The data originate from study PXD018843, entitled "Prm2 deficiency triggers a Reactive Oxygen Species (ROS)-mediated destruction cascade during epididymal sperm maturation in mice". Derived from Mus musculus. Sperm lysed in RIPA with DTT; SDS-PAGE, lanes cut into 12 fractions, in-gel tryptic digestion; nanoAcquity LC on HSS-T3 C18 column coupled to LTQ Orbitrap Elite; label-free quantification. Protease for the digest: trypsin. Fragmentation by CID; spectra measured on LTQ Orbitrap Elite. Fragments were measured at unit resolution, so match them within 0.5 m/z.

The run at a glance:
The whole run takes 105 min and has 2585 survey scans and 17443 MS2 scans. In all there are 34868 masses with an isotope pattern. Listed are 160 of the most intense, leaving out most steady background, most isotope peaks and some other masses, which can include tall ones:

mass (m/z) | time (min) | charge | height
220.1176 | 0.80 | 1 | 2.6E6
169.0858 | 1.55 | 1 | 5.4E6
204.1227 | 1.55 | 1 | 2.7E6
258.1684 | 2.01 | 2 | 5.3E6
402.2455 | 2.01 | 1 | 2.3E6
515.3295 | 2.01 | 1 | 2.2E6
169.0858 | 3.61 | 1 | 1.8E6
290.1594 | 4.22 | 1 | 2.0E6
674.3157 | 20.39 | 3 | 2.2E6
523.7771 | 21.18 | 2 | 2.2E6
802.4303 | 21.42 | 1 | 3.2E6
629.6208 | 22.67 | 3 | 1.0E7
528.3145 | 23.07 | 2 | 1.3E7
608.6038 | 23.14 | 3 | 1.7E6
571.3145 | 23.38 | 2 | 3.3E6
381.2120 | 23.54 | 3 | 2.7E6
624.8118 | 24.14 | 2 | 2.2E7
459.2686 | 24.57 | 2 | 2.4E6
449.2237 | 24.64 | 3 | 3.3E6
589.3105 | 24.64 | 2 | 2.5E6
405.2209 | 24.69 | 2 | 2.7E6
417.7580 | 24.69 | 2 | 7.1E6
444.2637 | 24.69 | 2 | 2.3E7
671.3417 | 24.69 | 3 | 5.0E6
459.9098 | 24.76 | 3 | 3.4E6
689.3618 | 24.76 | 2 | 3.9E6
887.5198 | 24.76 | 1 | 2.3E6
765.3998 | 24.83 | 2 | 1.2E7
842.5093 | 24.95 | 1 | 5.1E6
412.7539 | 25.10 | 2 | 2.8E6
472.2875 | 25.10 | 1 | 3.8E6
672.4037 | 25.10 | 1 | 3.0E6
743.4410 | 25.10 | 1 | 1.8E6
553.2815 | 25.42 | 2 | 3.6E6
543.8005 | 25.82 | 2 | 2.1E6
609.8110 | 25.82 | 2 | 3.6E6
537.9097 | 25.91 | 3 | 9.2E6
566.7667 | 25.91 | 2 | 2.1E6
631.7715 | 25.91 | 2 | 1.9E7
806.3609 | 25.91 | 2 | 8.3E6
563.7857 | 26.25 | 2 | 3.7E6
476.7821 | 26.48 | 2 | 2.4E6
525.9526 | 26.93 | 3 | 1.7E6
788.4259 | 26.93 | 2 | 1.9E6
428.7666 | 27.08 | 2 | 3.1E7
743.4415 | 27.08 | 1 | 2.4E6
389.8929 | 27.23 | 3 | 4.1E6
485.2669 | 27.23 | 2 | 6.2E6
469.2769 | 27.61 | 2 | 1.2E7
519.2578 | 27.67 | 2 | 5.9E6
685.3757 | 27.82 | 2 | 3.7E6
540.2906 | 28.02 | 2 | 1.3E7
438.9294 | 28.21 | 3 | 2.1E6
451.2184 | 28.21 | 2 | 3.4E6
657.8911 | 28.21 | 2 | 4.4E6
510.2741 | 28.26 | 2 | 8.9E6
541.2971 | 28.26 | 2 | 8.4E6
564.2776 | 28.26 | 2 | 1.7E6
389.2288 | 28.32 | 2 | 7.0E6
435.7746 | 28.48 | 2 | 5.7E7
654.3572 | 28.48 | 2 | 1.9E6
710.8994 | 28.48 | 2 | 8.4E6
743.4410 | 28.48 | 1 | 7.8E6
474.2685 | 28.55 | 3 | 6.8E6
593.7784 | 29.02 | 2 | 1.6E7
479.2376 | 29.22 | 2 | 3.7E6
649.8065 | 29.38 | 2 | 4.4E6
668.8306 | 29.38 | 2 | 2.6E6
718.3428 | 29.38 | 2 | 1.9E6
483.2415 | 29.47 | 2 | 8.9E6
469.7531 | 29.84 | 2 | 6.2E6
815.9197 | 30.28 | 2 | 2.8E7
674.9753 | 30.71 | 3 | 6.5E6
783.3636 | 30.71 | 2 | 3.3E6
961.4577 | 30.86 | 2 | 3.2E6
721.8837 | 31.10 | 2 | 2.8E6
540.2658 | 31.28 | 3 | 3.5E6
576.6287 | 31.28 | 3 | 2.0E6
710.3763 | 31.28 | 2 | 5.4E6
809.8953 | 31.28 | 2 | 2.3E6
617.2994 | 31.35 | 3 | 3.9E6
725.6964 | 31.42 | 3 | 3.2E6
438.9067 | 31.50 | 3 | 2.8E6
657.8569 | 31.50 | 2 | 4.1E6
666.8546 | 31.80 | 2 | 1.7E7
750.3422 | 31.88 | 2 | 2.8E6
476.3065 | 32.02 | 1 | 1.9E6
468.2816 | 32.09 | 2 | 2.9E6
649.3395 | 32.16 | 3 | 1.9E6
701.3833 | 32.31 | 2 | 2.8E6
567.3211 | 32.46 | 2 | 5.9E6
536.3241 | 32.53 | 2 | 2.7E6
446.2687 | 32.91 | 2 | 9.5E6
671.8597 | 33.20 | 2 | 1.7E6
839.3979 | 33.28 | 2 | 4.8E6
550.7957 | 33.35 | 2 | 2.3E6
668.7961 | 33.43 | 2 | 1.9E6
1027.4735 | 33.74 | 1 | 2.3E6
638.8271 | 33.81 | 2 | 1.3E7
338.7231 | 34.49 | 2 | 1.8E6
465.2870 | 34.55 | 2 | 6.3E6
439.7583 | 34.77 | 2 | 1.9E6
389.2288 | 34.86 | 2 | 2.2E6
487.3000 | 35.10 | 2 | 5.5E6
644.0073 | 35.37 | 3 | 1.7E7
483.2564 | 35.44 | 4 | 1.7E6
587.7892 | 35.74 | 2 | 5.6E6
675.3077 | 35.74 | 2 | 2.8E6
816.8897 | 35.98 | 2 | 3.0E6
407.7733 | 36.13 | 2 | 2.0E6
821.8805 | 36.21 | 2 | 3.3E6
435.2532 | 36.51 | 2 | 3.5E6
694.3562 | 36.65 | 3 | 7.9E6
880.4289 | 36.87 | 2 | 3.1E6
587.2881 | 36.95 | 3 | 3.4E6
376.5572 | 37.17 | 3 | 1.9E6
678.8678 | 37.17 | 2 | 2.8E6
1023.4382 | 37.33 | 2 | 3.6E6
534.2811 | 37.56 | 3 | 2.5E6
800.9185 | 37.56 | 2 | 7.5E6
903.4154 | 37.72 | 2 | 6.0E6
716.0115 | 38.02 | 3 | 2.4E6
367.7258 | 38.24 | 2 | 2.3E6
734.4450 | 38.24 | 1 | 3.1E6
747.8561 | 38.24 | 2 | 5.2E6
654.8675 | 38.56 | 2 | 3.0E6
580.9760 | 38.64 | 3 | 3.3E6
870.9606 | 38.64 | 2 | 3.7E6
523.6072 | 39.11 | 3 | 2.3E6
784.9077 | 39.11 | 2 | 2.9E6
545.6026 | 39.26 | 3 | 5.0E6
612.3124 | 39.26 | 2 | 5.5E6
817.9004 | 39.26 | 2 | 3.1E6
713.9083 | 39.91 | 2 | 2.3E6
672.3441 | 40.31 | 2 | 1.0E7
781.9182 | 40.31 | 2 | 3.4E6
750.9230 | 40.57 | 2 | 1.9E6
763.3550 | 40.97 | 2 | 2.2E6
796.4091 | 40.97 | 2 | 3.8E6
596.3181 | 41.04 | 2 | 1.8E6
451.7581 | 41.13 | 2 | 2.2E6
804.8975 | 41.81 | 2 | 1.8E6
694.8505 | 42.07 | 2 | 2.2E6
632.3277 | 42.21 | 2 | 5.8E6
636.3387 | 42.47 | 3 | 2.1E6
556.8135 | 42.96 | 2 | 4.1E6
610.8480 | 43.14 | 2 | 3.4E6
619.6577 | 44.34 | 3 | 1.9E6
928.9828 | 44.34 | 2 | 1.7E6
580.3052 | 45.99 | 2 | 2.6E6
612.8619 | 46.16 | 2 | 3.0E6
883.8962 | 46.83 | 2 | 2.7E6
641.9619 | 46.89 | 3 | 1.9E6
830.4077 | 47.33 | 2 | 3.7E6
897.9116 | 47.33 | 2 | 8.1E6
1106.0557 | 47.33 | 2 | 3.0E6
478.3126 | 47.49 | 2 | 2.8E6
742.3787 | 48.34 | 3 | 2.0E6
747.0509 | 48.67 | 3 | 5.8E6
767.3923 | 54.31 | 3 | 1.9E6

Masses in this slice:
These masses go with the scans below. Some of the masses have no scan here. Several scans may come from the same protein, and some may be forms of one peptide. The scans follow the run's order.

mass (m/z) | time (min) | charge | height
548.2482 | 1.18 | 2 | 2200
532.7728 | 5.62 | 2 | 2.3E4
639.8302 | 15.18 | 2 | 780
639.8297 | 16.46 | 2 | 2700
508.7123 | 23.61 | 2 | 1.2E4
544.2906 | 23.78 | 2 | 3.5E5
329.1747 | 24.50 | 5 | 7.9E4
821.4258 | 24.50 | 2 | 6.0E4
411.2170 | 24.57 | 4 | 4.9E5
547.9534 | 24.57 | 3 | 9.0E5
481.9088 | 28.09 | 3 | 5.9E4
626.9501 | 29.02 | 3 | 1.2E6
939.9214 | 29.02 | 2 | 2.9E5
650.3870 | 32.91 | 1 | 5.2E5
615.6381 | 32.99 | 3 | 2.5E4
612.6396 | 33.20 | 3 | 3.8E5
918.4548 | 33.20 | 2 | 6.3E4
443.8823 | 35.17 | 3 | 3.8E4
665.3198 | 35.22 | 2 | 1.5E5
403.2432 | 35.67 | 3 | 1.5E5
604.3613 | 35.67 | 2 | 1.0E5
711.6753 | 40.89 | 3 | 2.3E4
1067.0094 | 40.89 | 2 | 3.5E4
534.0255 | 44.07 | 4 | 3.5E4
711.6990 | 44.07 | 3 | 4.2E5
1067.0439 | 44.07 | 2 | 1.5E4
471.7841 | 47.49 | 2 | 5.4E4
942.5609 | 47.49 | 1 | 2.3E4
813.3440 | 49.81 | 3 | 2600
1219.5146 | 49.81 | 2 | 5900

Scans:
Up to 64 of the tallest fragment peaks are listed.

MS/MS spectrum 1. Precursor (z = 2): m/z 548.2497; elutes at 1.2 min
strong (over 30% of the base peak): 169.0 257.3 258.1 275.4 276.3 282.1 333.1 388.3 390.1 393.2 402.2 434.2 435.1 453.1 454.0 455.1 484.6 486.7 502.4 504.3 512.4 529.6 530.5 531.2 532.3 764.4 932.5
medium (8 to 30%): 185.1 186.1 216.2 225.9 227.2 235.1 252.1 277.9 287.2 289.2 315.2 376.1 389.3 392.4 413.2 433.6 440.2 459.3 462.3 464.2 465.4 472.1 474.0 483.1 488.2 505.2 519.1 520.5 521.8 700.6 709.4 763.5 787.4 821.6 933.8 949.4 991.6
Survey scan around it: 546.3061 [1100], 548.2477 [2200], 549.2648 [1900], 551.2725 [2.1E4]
Peaks accounted for:
  275.4 y2
  388.3 y3
  502.4 y4
  763.5 y6
  186.1 b2
  333.1 b3
  821.6 b7
  949.4 b8
  169.0 b2-NH3
  315.2 b3-H2O
  389.3 y3 M+1
Best match: NAM(ox)NM(ox)NLQK
How sure: 0.98
From: Ciliary microtubule inner protein 4 (Cimip4, Q9D9J2)

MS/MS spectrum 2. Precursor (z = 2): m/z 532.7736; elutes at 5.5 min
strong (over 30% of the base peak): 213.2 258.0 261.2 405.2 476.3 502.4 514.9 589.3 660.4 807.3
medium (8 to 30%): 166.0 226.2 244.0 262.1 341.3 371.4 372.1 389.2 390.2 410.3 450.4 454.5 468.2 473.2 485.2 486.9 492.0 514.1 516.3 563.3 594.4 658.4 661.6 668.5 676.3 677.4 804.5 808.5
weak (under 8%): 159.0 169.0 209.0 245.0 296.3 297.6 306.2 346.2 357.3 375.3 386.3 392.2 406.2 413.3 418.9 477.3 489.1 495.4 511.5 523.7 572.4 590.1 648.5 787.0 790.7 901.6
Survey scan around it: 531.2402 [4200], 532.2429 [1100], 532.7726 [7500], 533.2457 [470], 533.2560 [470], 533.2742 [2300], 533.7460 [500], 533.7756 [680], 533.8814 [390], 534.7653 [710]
Peaks accounted for:
  261.2 y2
  389.2 y3
  502.4 y4
  589.3 y5
  660.4 y6
  807.3 y7
  159.0 b2
  258.0 b3
  405.2 b4
  476.3 b5
  563.3 b6
  676.3 b7
  804.5 b8
  372.1 y3-NH3
  485.2 y4-NH3
  572.4 y5-NH3
  658.4 b7-H2O
  406.2 b4 M+1
  477.3 b5 M+1
  677.4 b7 M+1
Best match: SAVM(ox)ASLQNK
How sure: 0.99
From: Probable isocitrate dehydrogenase [NAD] gamma 2, mitochondrial (Q8BPC6)

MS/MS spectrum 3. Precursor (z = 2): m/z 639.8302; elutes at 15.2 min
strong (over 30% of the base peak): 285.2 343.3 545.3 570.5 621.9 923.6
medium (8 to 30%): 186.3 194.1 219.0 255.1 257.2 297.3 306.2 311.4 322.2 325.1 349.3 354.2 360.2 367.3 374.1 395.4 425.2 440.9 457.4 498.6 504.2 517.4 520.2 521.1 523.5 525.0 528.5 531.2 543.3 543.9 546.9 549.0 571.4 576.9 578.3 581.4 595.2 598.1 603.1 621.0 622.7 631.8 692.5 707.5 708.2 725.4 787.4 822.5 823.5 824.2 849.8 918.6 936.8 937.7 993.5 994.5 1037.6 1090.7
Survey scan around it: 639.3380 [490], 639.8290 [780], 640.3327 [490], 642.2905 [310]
Peaks accounted for:
  343.3 y3
  570.5 y5
  707.5 y6
  822.5 y7
  923.6 y8
  994.5 y9
  285.2 b3
  457.4 b5
  918.6 b9-H2O
  257.2 a3
Best match: GNIATN(deam)HNLPAR
How sure: 0.80
Runners-up: GNIATNHN(deam)LPAR (0.15)
These differ only in where the modification sits.
From: Probable isocitrate dehydrogenase [NAD] gamma 2, mitochondrial (Q8BPC6)

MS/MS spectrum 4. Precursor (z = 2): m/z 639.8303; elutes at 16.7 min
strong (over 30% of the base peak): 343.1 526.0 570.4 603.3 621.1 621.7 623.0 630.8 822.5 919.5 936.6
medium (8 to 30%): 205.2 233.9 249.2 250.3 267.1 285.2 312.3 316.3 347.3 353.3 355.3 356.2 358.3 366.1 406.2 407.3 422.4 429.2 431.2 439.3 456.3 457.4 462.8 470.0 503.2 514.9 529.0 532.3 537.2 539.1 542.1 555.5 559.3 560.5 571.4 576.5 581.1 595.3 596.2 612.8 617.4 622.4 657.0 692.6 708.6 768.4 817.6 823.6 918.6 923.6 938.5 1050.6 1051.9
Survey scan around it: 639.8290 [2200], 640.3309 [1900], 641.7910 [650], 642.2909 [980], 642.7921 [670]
Peaks accounted for:
  343.1 y3
  456.3 y4
  822.5 y7
  923.6 y8
  285.2 b3
  356.2 b4
  936.6 b9
  267.1 b3-H2O
  919.5 b9-NH3
  429.2 a5
  439.3 b5-H2O or y4-NH3
  630.8 prec-H2O++
  823.6 y7 M+1
Best match: GNIATNHN(deam)LPAR
How sure: 0.55
Runners-up: GNIATN(deam)HNLPAR (0.30)
These differ only in where the modification sits.
From: Probable isocitrate dehydrogenase [NAD] gamma 2, mitochondrial (Q8BPC6)

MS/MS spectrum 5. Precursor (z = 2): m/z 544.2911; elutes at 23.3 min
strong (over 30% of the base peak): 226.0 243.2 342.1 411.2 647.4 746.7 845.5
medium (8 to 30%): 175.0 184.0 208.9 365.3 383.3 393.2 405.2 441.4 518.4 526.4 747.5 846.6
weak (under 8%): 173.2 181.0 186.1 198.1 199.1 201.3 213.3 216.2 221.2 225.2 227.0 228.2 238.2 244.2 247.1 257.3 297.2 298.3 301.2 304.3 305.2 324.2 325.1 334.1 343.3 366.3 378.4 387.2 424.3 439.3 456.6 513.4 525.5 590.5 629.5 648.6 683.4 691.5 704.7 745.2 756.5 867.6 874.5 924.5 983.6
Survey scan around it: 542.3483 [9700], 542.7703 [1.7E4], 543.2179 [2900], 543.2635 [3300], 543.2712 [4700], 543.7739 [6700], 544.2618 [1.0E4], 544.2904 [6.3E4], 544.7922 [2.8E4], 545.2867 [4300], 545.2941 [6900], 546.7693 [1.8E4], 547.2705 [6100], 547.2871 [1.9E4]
Peaks accounted for:
  175.0 y1
  304.3 y2
  405.2 y3
  518.4 y4
  647.4 y5
  746.7 y6
  845.5 y7
  243.2 b2
  342.1 b3
  441.4 b4
  683.4 b6
  387.2 y3-H2O
  629.5 y5-H2O
  225.2 b2-H2O
  226.0 b2-NH3
  325.1 b3-NH3
  424.3 b4-NH3
  648.6 y5 M+1
  747.5 y6 M+1
  846.6 y7 M+1
Best match: NQVVELTER
How sure: 0.99
From: RIB43A-like with coiled-coils protein 2 (Ribc2, Q9D4Q1)

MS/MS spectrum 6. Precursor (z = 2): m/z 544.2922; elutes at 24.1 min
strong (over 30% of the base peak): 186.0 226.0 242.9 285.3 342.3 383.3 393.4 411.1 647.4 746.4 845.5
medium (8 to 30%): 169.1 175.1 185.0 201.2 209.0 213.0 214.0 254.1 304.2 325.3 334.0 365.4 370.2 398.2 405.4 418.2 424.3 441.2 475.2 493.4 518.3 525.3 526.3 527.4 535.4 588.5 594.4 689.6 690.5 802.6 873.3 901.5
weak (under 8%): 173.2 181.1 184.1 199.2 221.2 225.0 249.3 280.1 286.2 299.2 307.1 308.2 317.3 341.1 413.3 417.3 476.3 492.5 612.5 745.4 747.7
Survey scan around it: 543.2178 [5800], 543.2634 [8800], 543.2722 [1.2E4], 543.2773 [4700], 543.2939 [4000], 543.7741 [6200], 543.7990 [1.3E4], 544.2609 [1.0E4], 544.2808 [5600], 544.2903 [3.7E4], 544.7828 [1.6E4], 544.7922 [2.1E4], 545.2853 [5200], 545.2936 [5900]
Same precursor as scan 5. Recurring here: that scan's b4, y1, y2, y3, y4, y5, y6 and y7.
Peaks accounted for:
  175.1 y1
  304.2 y2
  405.4 y3
  518.3 y4
  647.4 y5
  746.4 y6
  845.5 y7
  242.9 b2
  342.3 b3
  441.2 b4
  225.0 b2-H2O
  226.0 b2-NH3
  325.3 b3-NH3
  424.3 b4-NH3
  413.3 a4
  535.4 prec-H2O++
Best match: NQVVELTER
How sure: 0.99
From: RIB43A-like with coiled-coils protein 2 (Ribc2, Q9D4Q1)

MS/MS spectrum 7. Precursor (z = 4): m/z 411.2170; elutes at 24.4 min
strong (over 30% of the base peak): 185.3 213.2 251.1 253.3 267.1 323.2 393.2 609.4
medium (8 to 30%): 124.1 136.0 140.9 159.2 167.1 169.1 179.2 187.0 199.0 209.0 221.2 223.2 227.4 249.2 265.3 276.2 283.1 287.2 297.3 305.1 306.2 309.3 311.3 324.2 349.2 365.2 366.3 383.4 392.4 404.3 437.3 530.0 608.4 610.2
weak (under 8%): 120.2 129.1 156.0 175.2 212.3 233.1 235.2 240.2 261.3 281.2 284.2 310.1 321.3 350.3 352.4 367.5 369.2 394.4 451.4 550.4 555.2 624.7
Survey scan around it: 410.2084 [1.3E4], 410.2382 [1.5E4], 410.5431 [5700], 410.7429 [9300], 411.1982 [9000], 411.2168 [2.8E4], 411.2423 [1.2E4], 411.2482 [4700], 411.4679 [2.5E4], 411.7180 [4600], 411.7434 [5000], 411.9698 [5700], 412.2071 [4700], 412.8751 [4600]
Peaks accounted for:
  175.2 y1
  276.2 y2
  404.3 y3
  253.3 y4++
  187.0 b2
  437.3 b4
  550.4 b5
  311.3 b6++
  169.1 b2-H2O
Best match: ADHLLAEHLHTQTR
How sure: 0.99
From: RIB43A-like with coiled-coils protein 2 (Ribc2, Q9D4Q1)

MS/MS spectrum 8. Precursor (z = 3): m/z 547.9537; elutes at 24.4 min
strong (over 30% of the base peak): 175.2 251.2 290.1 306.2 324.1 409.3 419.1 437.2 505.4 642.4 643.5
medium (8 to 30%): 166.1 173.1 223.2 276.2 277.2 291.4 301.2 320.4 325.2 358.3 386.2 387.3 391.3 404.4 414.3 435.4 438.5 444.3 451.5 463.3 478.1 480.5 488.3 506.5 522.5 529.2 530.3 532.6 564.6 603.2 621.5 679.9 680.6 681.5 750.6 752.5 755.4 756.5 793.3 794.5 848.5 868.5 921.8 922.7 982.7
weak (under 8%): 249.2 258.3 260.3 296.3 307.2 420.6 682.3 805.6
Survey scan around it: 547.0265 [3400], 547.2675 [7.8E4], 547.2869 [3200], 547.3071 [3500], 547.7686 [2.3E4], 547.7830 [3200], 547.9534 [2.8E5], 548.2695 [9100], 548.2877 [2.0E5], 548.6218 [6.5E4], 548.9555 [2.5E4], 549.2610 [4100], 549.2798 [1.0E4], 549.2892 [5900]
The same neutral mass as scan 7, in a different charge state and at about the same time. Shared peaks include that scan's b4, y1, y2 and y3.
Peaks accounted for:
  175.2 y1
  276.2 y2
  404.4 y3
  505.4 y4
  642.4 y5
  755.4 y6
  324.1 b3
  437.2 b4
  621.5 b6
  750.6 b7
  444.3 b8++
  258.3 y2-H2O
  386.2 y3-H2O
  488.3 y4-NH3
  306.2 b3-H2O
  435.4 b8-H2O++
  296.3 a3
  603.2 y10++ or b6-H2O
  643.5 y5 M+1
Best match: ADHLLAEHLHTQTR
How sure: 0.99
From: RIB43A-like with coiled-coils protein 2 (Ribc2, Q9D4Q1)

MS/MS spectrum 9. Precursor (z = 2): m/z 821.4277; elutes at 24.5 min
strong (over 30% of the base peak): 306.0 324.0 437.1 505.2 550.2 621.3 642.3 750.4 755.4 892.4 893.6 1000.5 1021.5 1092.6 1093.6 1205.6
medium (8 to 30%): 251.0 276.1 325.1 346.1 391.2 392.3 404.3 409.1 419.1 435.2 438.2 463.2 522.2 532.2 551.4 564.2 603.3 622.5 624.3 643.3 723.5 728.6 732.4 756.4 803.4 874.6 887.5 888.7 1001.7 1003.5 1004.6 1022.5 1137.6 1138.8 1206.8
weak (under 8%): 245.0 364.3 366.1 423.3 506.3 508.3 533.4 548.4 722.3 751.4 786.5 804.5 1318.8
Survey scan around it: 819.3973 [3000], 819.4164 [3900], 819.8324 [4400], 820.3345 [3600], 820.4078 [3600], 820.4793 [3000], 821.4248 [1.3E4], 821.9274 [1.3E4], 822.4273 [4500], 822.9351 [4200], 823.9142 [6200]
Same neutral mass as scan 8, at another charge and at about the same time. The peaks in common include that scan's b4, b6, b7, y2, y3, y4, y5 and y6.
Peaks accounted for:
  276.1 y2
  404.3 y3
  505.2 y4
  642.3 y5
  755.4 y6
  892.4 y7
  1021.5 y8
  1092.6 y9
  1205.6 y10
  1318.8 y11
  728.6 y12++
  324.0 b3
  437.1 b4
  550.2 b5
  621.3 b6
  750.4 b7
  887.5 b8
  1000.5 b9
  1137.6 b10
  624.3 y5-H2O
  1003.5 y8-H2O
  306.0 b3-H2O
  419.1 b4-H2O
  532.2 b5-H2O
  603.3 b6-H2O
  732.4 b7-H2O
  409.1 a4
  522.2 a5
  722.3 a7
  438.2 b4 M+1
  506.3 y4 M+1
  551.4 b5 M+1
  622.5 b6 M+1
  643.3 y5 M+1
  751.4 b7 M+1
  756.4 y6 M+1
  893.6 y7 M+1
  1022.5 y8 M+1
  1093.6 y9 M+1
  1138.8 b10 M+1
  1206.8 y10 M+1
Best match: ADHLLAEHLHTQTR
How sure: 0.99
From: RIB43A-like with coiled-coils protein 2 (Ribc2, Q9D4Q1)

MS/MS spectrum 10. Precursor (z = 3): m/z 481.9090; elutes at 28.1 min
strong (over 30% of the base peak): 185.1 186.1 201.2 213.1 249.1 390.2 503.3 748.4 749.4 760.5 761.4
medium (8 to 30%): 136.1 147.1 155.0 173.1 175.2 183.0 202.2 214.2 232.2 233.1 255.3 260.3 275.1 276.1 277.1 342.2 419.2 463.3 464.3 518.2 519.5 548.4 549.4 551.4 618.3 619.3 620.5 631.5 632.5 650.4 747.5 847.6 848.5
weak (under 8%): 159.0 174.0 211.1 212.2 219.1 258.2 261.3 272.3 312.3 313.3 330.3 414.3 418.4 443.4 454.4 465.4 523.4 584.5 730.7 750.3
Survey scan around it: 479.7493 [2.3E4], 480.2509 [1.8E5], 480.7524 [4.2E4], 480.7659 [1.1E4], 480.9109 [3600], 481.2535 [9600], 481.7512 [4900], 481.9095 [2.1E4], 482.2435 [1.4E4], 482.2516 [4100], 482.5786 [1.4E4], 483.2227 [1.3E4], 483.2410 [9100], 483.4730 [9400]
Peaks accounted for:
  175.2 y1
  276.1 y2
  390.2 y3
  503.3 y4
  650.4 y5
  584.5 y9++
  277.1 b2
  414.3 b3
  551.4 b4
  258.2 y2-H2O
  249.1 a2
  136.1 imm. Y
Best match: YLHHQDFLNTR
How sure: 0.99
From: Protein FAM228B (Fam228b, Q497Q6)

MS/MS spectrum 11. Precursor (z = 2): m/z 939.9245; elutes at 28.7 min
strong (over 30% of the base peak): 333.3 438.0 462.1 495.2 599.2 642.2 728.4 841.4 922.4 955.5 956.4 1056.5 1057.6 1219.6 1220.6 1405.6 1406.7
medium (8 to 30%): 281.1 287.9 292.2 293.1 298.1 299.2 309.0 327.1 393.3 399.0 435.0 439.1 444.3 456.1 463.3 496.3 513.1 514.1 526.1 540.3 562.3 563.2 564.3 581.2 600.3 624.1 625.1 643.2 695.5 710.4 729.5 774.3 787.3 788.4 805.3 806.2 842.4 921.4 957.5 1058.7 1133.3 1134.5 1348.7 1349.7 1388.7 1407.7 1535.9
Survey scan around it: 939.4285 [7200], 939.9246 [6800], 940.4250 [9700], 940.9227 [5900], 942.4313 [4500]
Peaks accounted for:
  333.3 y3
  462.1 y4
  599.2 y5
  728.4 y6
  841.4 y7
  955.5 y8
  1056.5 y9
  1219.6 y10
  1348.7 y11
  1405.6 y12
  444.3 y4-H2O
  710.4 y6-H2O
  327.1 b3-H2O
  456.1 b4-H2O
  514.1 b5-NH3
  642.2 b6-H2O
  805.3 b7-H2O
  463.3 y4 M+1
  600.3 y5 M+1
  729.5 y6 M+1
  842.4 y7 M+1
  1057.6 y9 M+1
  1220.6 y10 M+1
  1349.7 y11 M+1
  1406.7 y12 M+1
Best match: ENTEGEYTNLEHESVK
How sure: 0.99
From: Probable isocitrate dehydrogenase [NAD] gamma 2, mitochondrial (Q8BPC6)

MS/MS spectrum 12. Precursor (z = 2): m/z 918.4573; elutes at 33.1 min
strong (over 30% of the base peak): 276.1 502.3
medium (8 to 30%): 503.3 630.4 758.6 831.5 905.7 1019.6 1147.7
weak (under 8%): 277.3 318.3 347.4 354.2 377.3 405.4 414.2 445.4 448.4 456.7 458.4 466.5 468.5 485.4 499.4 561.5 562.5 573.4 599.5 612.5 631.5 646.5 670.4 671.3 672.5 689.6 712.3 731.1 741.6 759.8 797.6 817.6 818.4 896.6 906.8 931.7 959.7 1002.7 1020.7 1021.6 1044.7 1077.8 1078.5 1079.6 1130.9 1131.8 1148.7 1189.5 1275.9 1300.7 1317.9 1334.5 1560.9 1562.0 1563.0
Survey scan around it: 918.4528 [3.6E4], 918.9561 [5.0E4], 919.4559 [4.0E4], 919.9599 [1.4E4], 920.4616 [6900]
Peaks accounted for:
  276.1 y2
  405.4 y3
  502.3 y4
  630.4 y5
  758.6 y6
  905.7 y7
  1019.6 y8
  1147.7 y9
  1275.9 y10
  414.2 b4
  561.5 b5
  689.6 b6
  931.7 b8
  1078.5 b9
  1560.9 b13
  831.5 b14++
  485.4 y4-NH3
  612.5 y5-H2O
  741.6 y6-NH3
  1002.7 y8-NH3
  671.3 b6-H2O
  503.3 y4 M+1
  631.5 y5 M+1
  759.8 y6 M+1
  906.8 y7 M+1
  1020.7 y8 M+1
  1079.6 b9 M+1
  1148.7 y9 M+1
  1562.0 b13 M+1
Best match: AINDFQQNFQKPETR
How sure: 0.99
From: RIB43A-like with coiled-coils protein 2 (Ribc2, Q9D4Q1)

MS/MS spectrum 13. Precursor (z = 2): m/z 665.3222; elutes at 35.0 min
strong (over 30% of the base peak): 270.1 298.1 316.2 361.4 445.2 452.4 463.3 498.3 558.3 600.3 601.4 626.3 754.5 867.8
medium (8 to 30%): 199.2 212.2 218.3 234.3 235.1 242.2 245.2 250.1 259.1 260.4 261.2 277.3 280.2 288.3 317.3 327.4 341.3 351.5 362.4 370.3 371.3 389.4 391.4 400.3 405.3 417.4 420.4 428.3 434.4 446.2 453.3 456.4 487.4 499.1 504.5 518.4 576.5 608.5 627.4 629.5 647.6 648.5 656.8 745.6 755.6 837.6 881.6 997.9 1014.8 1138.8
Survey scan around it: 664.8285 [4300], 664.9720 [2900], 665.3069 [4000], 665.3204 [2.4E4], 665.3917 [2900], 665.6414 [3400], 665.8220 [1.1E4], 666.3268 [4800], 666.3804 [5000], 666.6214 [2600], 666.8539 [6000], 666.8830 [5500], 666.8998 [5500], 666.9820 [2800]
Peaks accounted for:
  361.4 y3
  498.3 y4
  626.3 y5
  754.5 y6
  867.8 y7
  434.4 y7++
  1014.8 y8
  316.2 b2
  463.3 b3
  576.5 b4
  298.1 b2-H2O
  445.2 b3-H2O
  558.3 b4-H2O
  288.3 a2
  362.4 y3 M+1
  446.2 b3-H2O M+1
  627.4 y5 M+1
  755.6 y6 M+1
Best match: EWFLQQHGER
How sure: 0.99
From: RIB43A-like with coiled-coils protein 2 (Ribc2, Q9D4Q1)

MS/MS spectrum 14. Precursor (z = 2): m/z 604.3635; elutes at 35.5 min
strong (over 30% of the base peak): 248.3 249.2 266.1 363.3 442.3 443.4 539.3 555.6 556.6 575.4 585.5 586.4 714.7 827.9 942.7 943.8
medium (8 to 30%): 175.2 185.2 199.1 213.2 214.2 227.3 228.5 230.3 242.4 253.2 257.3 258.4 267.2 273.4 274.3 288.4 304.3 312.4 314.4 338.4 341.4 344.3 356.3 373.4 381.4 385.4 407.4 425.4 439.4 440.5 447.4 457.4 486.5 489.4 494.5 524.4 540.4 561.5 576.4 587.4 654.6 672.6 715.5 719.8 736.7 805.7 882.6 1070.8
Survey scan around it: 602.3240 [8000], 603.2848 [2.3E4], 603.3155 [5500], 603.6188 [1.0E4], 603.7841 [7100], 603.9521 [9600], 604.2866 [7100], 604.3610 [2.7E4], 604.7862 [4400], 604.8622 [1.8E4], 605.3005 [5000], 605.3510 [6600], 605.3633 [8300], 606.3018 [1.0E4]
Peaks accounted for:
  175.2 y1
  274.3 y2
  373.4 y3
  486.5 y4
  714.7 y6
  827.9 y7
  942.7 y8
  1070.8 y9
  266.1 b2
  381.4 b3
  494.5 b4
  257.3 y2-NH3
  356.3 y3-NH3
  248.3 b2-H2O
  363.3 b3-H2O
  715.5 y6 M+1
  943.8 y8 M+1
Best match: HKDIDILVVR
How sure: 0.99
From: Probable isocitrate dehydrogenase [NAD] gamma 2, mitochondrial (Q8BPC6)

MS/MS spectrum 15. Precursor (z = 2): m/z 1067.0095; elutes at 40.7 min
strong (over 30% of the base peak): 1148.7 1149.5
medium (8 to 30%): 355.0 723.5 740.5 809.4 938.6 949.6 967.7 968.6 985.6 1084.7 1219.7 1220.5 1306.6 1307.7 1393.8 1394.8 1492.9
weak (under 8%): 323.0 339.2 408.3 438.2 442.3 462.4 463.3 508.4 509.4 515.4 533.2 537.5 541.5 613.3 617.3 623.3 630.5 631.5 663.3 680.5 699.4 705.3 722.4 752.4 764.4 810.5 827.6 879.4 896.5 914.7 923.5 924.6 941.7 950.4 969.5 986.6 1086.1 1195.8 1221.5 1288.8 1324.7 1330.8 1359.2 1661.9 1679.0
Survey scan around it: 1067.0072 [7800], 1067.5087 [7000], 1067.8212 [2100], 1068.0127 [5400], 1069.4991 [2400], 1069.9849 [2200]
Peaks accounted for:
  462.4 y4
  680.5 y6
  938.6 y8
  1148.7 y10
  1219.7 y11
  1306.6 y12
  1393.8 y13
  1492.9 y14
  1679.0 y16
  740.5 b8
  827.6 b9
  914.7 b10
  985.6 b11
  1195.8 b13
  1324.7 b14
  515.4 y5-H2O
  663.3 y6-NH3
  1288.8 y12-H2O
  1661.9 y16-NH3
  438.2 b5-NH3
  508.4 b6-H2O
  623.3 b7-H2O
  722.4 b8-H2O
  723.5 b8-NH3
  896.5 b10-H2O
  967.7 b11-H2O
  1307.7 b14-NH3
  613.3 a7
  809.4 y7 or b9-H2O
  986.6 b11 M+1
  1149.5 y10 M+1
  1394.8 y13 M+1
Best match: ANTPAADVSSAPLEEM(ox)ASSLR
How sure: 0.99
From: Inactive serine protease 39 (Prss39, O70169)

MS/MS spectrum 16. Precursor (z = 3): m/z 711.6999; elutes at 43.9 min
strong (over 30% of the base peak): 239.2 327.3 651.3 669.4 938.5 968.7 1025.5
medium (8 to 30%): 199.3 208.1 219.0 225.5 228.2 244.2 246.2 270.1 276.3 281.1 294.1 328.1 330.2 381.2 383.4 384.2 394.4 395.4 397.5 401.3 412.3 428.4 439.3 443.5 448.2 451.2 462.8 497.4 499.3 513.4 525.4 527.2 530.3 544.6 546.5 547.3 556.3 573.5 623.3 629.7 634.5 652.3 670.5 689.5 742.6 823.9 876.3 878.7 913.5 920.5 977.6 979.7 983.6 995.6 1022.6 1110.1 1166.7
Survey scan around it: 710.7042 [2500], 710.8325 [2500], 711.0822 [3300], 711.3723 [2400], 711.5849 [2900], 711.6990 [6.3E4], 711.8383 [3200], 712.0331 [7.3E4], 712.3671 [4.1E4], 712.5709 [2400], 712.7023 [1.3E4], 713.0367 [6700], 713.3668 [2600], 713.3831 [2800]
Peaks accounted for:
  246.2 y2
  383.4 y3
  742.6 y6
  968.7 y8
  1025.5 y9
  513.4 y9++
  239.2 b2
  556.3 b5
  669.4 b6
  412.3 b8++
  938.5 b9
  995.6 b10
  876.3 b17++
  228.2 y2-H2O
  651.3 b6-H2O
  920.5 b9-H2O
  652.3 b6-H2O M+1
  670.5 b6 M+1
Best match: HTVAM(ox)IPGDGIGPELM(ox)VHVK
How sure: 0.99
From: Probable isocitrate dehydrogenase [NAD] gamma 2, mitochondrial (Q8BPC6)

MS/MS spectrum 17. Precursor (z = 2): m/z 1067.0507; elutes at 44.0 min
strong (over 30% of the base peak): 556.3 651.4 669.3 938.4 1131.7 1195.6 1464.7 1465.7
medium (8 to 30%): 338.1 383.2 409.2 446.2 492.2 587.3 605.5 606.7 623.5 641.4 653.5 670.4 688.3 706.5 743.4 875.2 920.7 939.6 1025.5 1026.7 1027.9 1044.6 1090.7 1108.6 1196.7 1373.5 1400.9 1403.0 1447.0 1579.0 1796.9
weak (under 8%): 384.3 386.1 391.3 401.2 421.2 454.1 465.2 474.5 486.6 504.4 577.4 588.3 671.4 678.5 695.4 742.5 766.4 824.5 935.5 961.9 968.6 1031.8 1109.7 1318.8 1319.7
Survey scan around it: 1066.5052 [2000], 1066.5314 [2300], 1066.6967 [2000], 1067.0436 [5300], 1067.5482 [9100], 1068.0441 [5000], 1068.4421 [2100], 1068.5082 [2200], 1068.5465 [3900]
The same neutral mass as scan 16, in a different charge state and at about the same time. Shared peaks include that scan's b5, b6, b9, y3, y6, y8 and y9.
Peaks accounted for:
  383.2 y3
  742.5 y6
  968.6 y8
  1025.5 y9
  1195.6 y11
  1464.7 y14
  338.1 b3
  409.2 b4
  556.3 b5
  669.3 b6
  766.4 b7
  938.4 b9
  1108.6 b11
  465.2 y4-NH3
  391.3 b4-H2O
  651.4 b6-H2O
  1373.5 b14-H2O
  641.4 a6
  670.4 b6 M+1
  939.6 b9 M+1
  1026.7 y9 M+1
  1109.7 b11 M+1
  1196.7 y11 M+1
  1465.7 y14 M+1
Best match: HTVAM(ox)IPGDGIGPELM(ox)VHVK
How sure: 0.99
From: Probable isocitrate dehydrogenase [NAD] gamma 2, mitochondrial (Q8BPC6)

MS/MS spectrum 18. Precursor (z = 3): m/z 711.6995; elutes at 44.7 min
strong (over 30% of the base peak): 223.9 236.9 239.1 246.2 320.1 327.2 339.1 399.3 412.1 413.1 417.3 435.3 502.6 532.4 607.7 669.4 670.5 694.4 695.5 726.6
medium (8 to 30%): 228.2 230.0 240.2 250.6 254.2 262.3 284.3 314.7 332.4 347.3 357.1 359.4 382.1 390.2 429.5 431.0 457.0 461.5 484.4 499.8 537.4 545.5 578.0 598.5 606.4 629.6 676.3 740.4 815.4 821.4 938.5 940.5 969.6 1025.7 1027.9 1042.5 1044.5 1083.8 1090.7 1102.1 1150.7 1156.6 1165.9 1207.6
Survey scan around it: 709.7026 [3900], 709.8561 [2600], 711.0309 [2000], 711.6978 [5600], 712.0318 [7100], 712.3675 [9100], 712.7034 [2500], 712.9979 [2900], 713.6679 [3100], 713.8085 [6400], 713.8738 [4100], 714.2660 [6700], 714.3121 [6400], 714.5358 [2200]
Same precursor as scan 16. The peaks in common include scan 16's b2, b6, b8++, b9, y2 and y9.
Peaks accounted for:
  246.2 y2
  629.6 y5
  1025.7 y9
  598.5 y11++
  399.3 y11+++
  239.1 b2
  669.4 b6
  412.1 b8++
  938.5 b9
  228.2 y2-H2O
  320.1 b3-H2O
  670.5 b6 M+1
Best match: HTVAM(ox)IPGDGIGPELM(ox)VHVK
How sure: 0.90
From: Probable isocitrate dehydrogenase [NAD] gamma 2, mitochondrial (Q8BPC6)

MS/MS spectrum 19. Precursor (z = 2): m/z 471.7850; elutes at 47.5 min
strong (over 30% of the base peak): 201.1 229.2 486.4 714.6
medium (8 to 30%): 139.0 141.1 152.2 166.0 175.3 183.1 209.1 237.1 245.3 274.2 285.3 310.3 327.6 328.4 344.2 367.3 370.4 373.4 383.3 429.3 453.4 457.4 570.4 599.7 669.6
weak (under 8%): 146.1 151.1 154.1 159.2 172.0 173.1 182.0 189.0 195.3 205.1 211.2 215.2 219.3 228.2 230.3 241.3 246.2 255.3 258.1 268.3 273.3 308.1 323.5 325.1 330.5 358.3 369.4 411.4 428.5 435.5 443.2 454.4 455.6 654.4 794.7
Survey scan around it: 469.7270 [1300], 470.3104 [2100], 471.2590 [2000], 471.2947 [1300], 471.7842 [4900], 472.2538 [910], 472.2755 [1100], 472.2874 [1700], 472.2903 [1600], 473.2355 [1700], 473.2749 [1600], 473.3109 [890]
Relative to scan 14, this peptide measures about 265.16 Da lighter. Shared peaks include that scan's y1, y2, y3, y4 and y6. Moved by the same mass: that scan's b4 to 229.2 (b2 here).
Peaks accounted for:
  175.3 y1
  274.2 y2
  373.4 y3
  486.4 y4
  599.7 y5
  714.6 y6
  229.2 b2
  344.2 b3
  457.4 b4
  570.4 b5
  669.6 b6
  211.2 b2-H2O
  201.1 a2
Best match: DIDILVVR
How sure: 0.99
From: Probable isocitrate dehydrogenase [NAD] gamma 2, mitochondrial (Q8BPC6)

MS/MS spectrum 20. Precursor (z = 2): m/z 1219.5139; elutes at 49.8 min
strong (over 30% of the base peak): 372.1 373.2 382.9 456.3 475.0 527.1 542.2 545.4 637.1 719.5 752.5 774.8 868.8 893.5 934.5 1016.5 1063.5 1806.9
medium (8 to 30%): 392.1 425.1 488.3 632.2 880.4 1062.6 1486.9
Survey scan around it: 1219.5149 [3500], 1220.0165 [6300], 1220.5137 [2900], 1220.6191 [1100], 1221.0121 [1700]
Peaks accounted for:
  752.5 y6
  1062.6 y8
  1806.9 y15
  545.4 b5
  632.2 b6
  719.5 b7
  934.5 b9
  1486.9 y12-H2O
  456.3 b4-H2O
Best match: (pyro)-QM(ox)NTASSSQPTEDYFSQFNTR
How sure: 0.90
From: RIB43A-like with coiled-coils protein 2 (Ribc2, Q9D4Q1)

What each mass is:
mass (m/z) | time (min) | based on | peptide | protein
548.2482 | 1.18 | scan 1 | NAM(ox)NM(ox)NLQK | Cimip4
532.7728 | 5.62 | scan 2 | SAVM(ox)ASLQNK | Probable isocitrate dehydrogenase [NAD] gamma 2, mitochondrial (Q8BPC6)
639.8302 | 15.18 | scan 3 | GNIATN(deam)HNLPAR (site uncertain) | Probable isocitrate dehydrogenase [NAD] gamma 2, mitochondrial (Q8BPC6)
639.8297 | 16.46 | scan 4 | GNIATNHN(deam)LPAR (site uncertain) | Probable isocitrate dehydrogenase [NAD] gamma 2, mitochondrial (Q8BPC6)
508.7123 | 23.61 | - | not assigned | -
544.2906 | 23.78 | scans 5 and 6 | NQVVELTER | Ribc2
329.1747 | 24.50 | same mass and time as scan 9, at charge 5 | ADHLLAEHLHTQTR | Ribc2
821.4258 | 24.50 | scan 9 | ADHLLAEHLHTQTR | Ribc2
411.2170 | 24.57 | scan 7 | ADHLLAEHLHTQTR | Ribc2
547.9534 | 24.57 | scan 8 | ADHLLAEHLHTQTR | Ribc2
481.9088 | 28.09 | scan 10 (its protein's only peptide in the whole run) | YLHHQDFLNTR | Fam228b (rests on one peptide)
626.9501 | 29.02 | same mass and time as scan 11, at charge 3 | ENTEGEYTNLEHESVK | Probable isocitrate dehydrogenase [NAD] gamma 2, mitochondrial (Q8BPC6)
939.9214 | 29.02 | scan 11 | ENTEGEYTNLEHESVK | Probable isocitrate dehydrogenase [NAD] gamma 2, mitochondrial (Q8BPC6)
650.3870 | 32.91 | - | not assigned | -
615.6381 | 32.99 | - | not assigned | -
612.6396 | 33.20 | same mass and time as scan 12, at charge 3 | AINDFQQNFQKPETR | Ribc2
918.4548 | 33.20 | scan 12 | AINDFQQNFQKPETR | Ribc2
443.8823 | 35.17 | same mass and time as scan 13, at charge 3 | EWFLQQHGER | Ribc2
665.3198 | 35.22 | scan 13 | EWFLQQHGER | Ribc2
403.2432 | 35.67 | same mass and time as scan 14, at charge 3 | HKDIDILVVR | Probable isocitrate dehydrogenase [NAD] gamma 2, mitochondrial (Q8BPC6)
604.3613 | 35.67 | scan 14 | HKDIDILVVR | Probable isocitrate dehydrogenase [NAD] gamma 2, mitochondrial (Q8BPC6)
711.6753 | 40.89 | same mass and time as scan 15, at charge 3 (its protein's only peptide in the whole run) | ANTPAADVSSAPLEEM(ox)ASSLR | Prss39 (rests on one peptide)
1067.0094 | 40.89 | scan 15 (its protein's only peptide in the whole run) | ANTPAADVSSAPLEEM(ox)ASSLR | Prss39 (rests on one peptide)
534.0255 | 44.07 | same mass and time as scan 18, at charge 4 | HTVAM(ox)IPGDGIGPELM(ox)VHVK | Probable isocitrate dehydrogenase [NAD] gamma 2, mitochondrial (Q8BPC6)
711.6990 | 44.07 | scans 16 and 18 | HTVAM(ox)IPGDGIGPELM(ox)VHVK | Probable isocitrate dehydrogenase [NAD] gamma 2, mitochondrial (Q8BPC6)
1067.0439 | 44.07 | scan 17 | HTVAM(ox)IPGDGIGPELM(ox)VHVK | Probable isocitrate dehydrogenase [NAD] gamma 2, mitochondrial (Q8BPC6)
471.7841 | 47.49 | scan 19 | DIDILVVR | Probable isocitrate dehydrogenase [NAD] gamma 2, mitochondrial (Q8BPC6)
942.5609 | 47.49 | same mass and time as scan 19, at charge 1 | DIDILVVR | Probable isocitrate dehydrogenase [NAD] gamma 2, mitochondrial (Q8BPC6)
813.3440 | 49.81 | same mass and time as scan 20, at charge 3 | (pyro)-QM(ox)NTASSSQPTEDYFSQFNTR | Ribc2
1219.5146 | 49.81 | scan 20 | (pyro)-QM(ox)NTASSSQPTEDYFSQFNTR | Ribc2

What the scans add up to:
- Scans 2, 3, 4, 11, 14, 16, 17, 18 and 19: 6 peptides of Probable isocitrate dehydrogenase [NAD] gamma 2, mitochondrial (Q8BPC6). These scans cover residues 52-71, 113-124, 155-180 and 347-356 of its 396 residues.
- Scans 5, 6, 7, 8, 9, 12, 13 and 20: 5 peptides of RIB43A-like with coiled-coils protein 2 (Ribc2, Q9D4Q1). These scans cover residues 93-107, 161-170, 175-188, 219-227 and 355-375 of its 377 residues.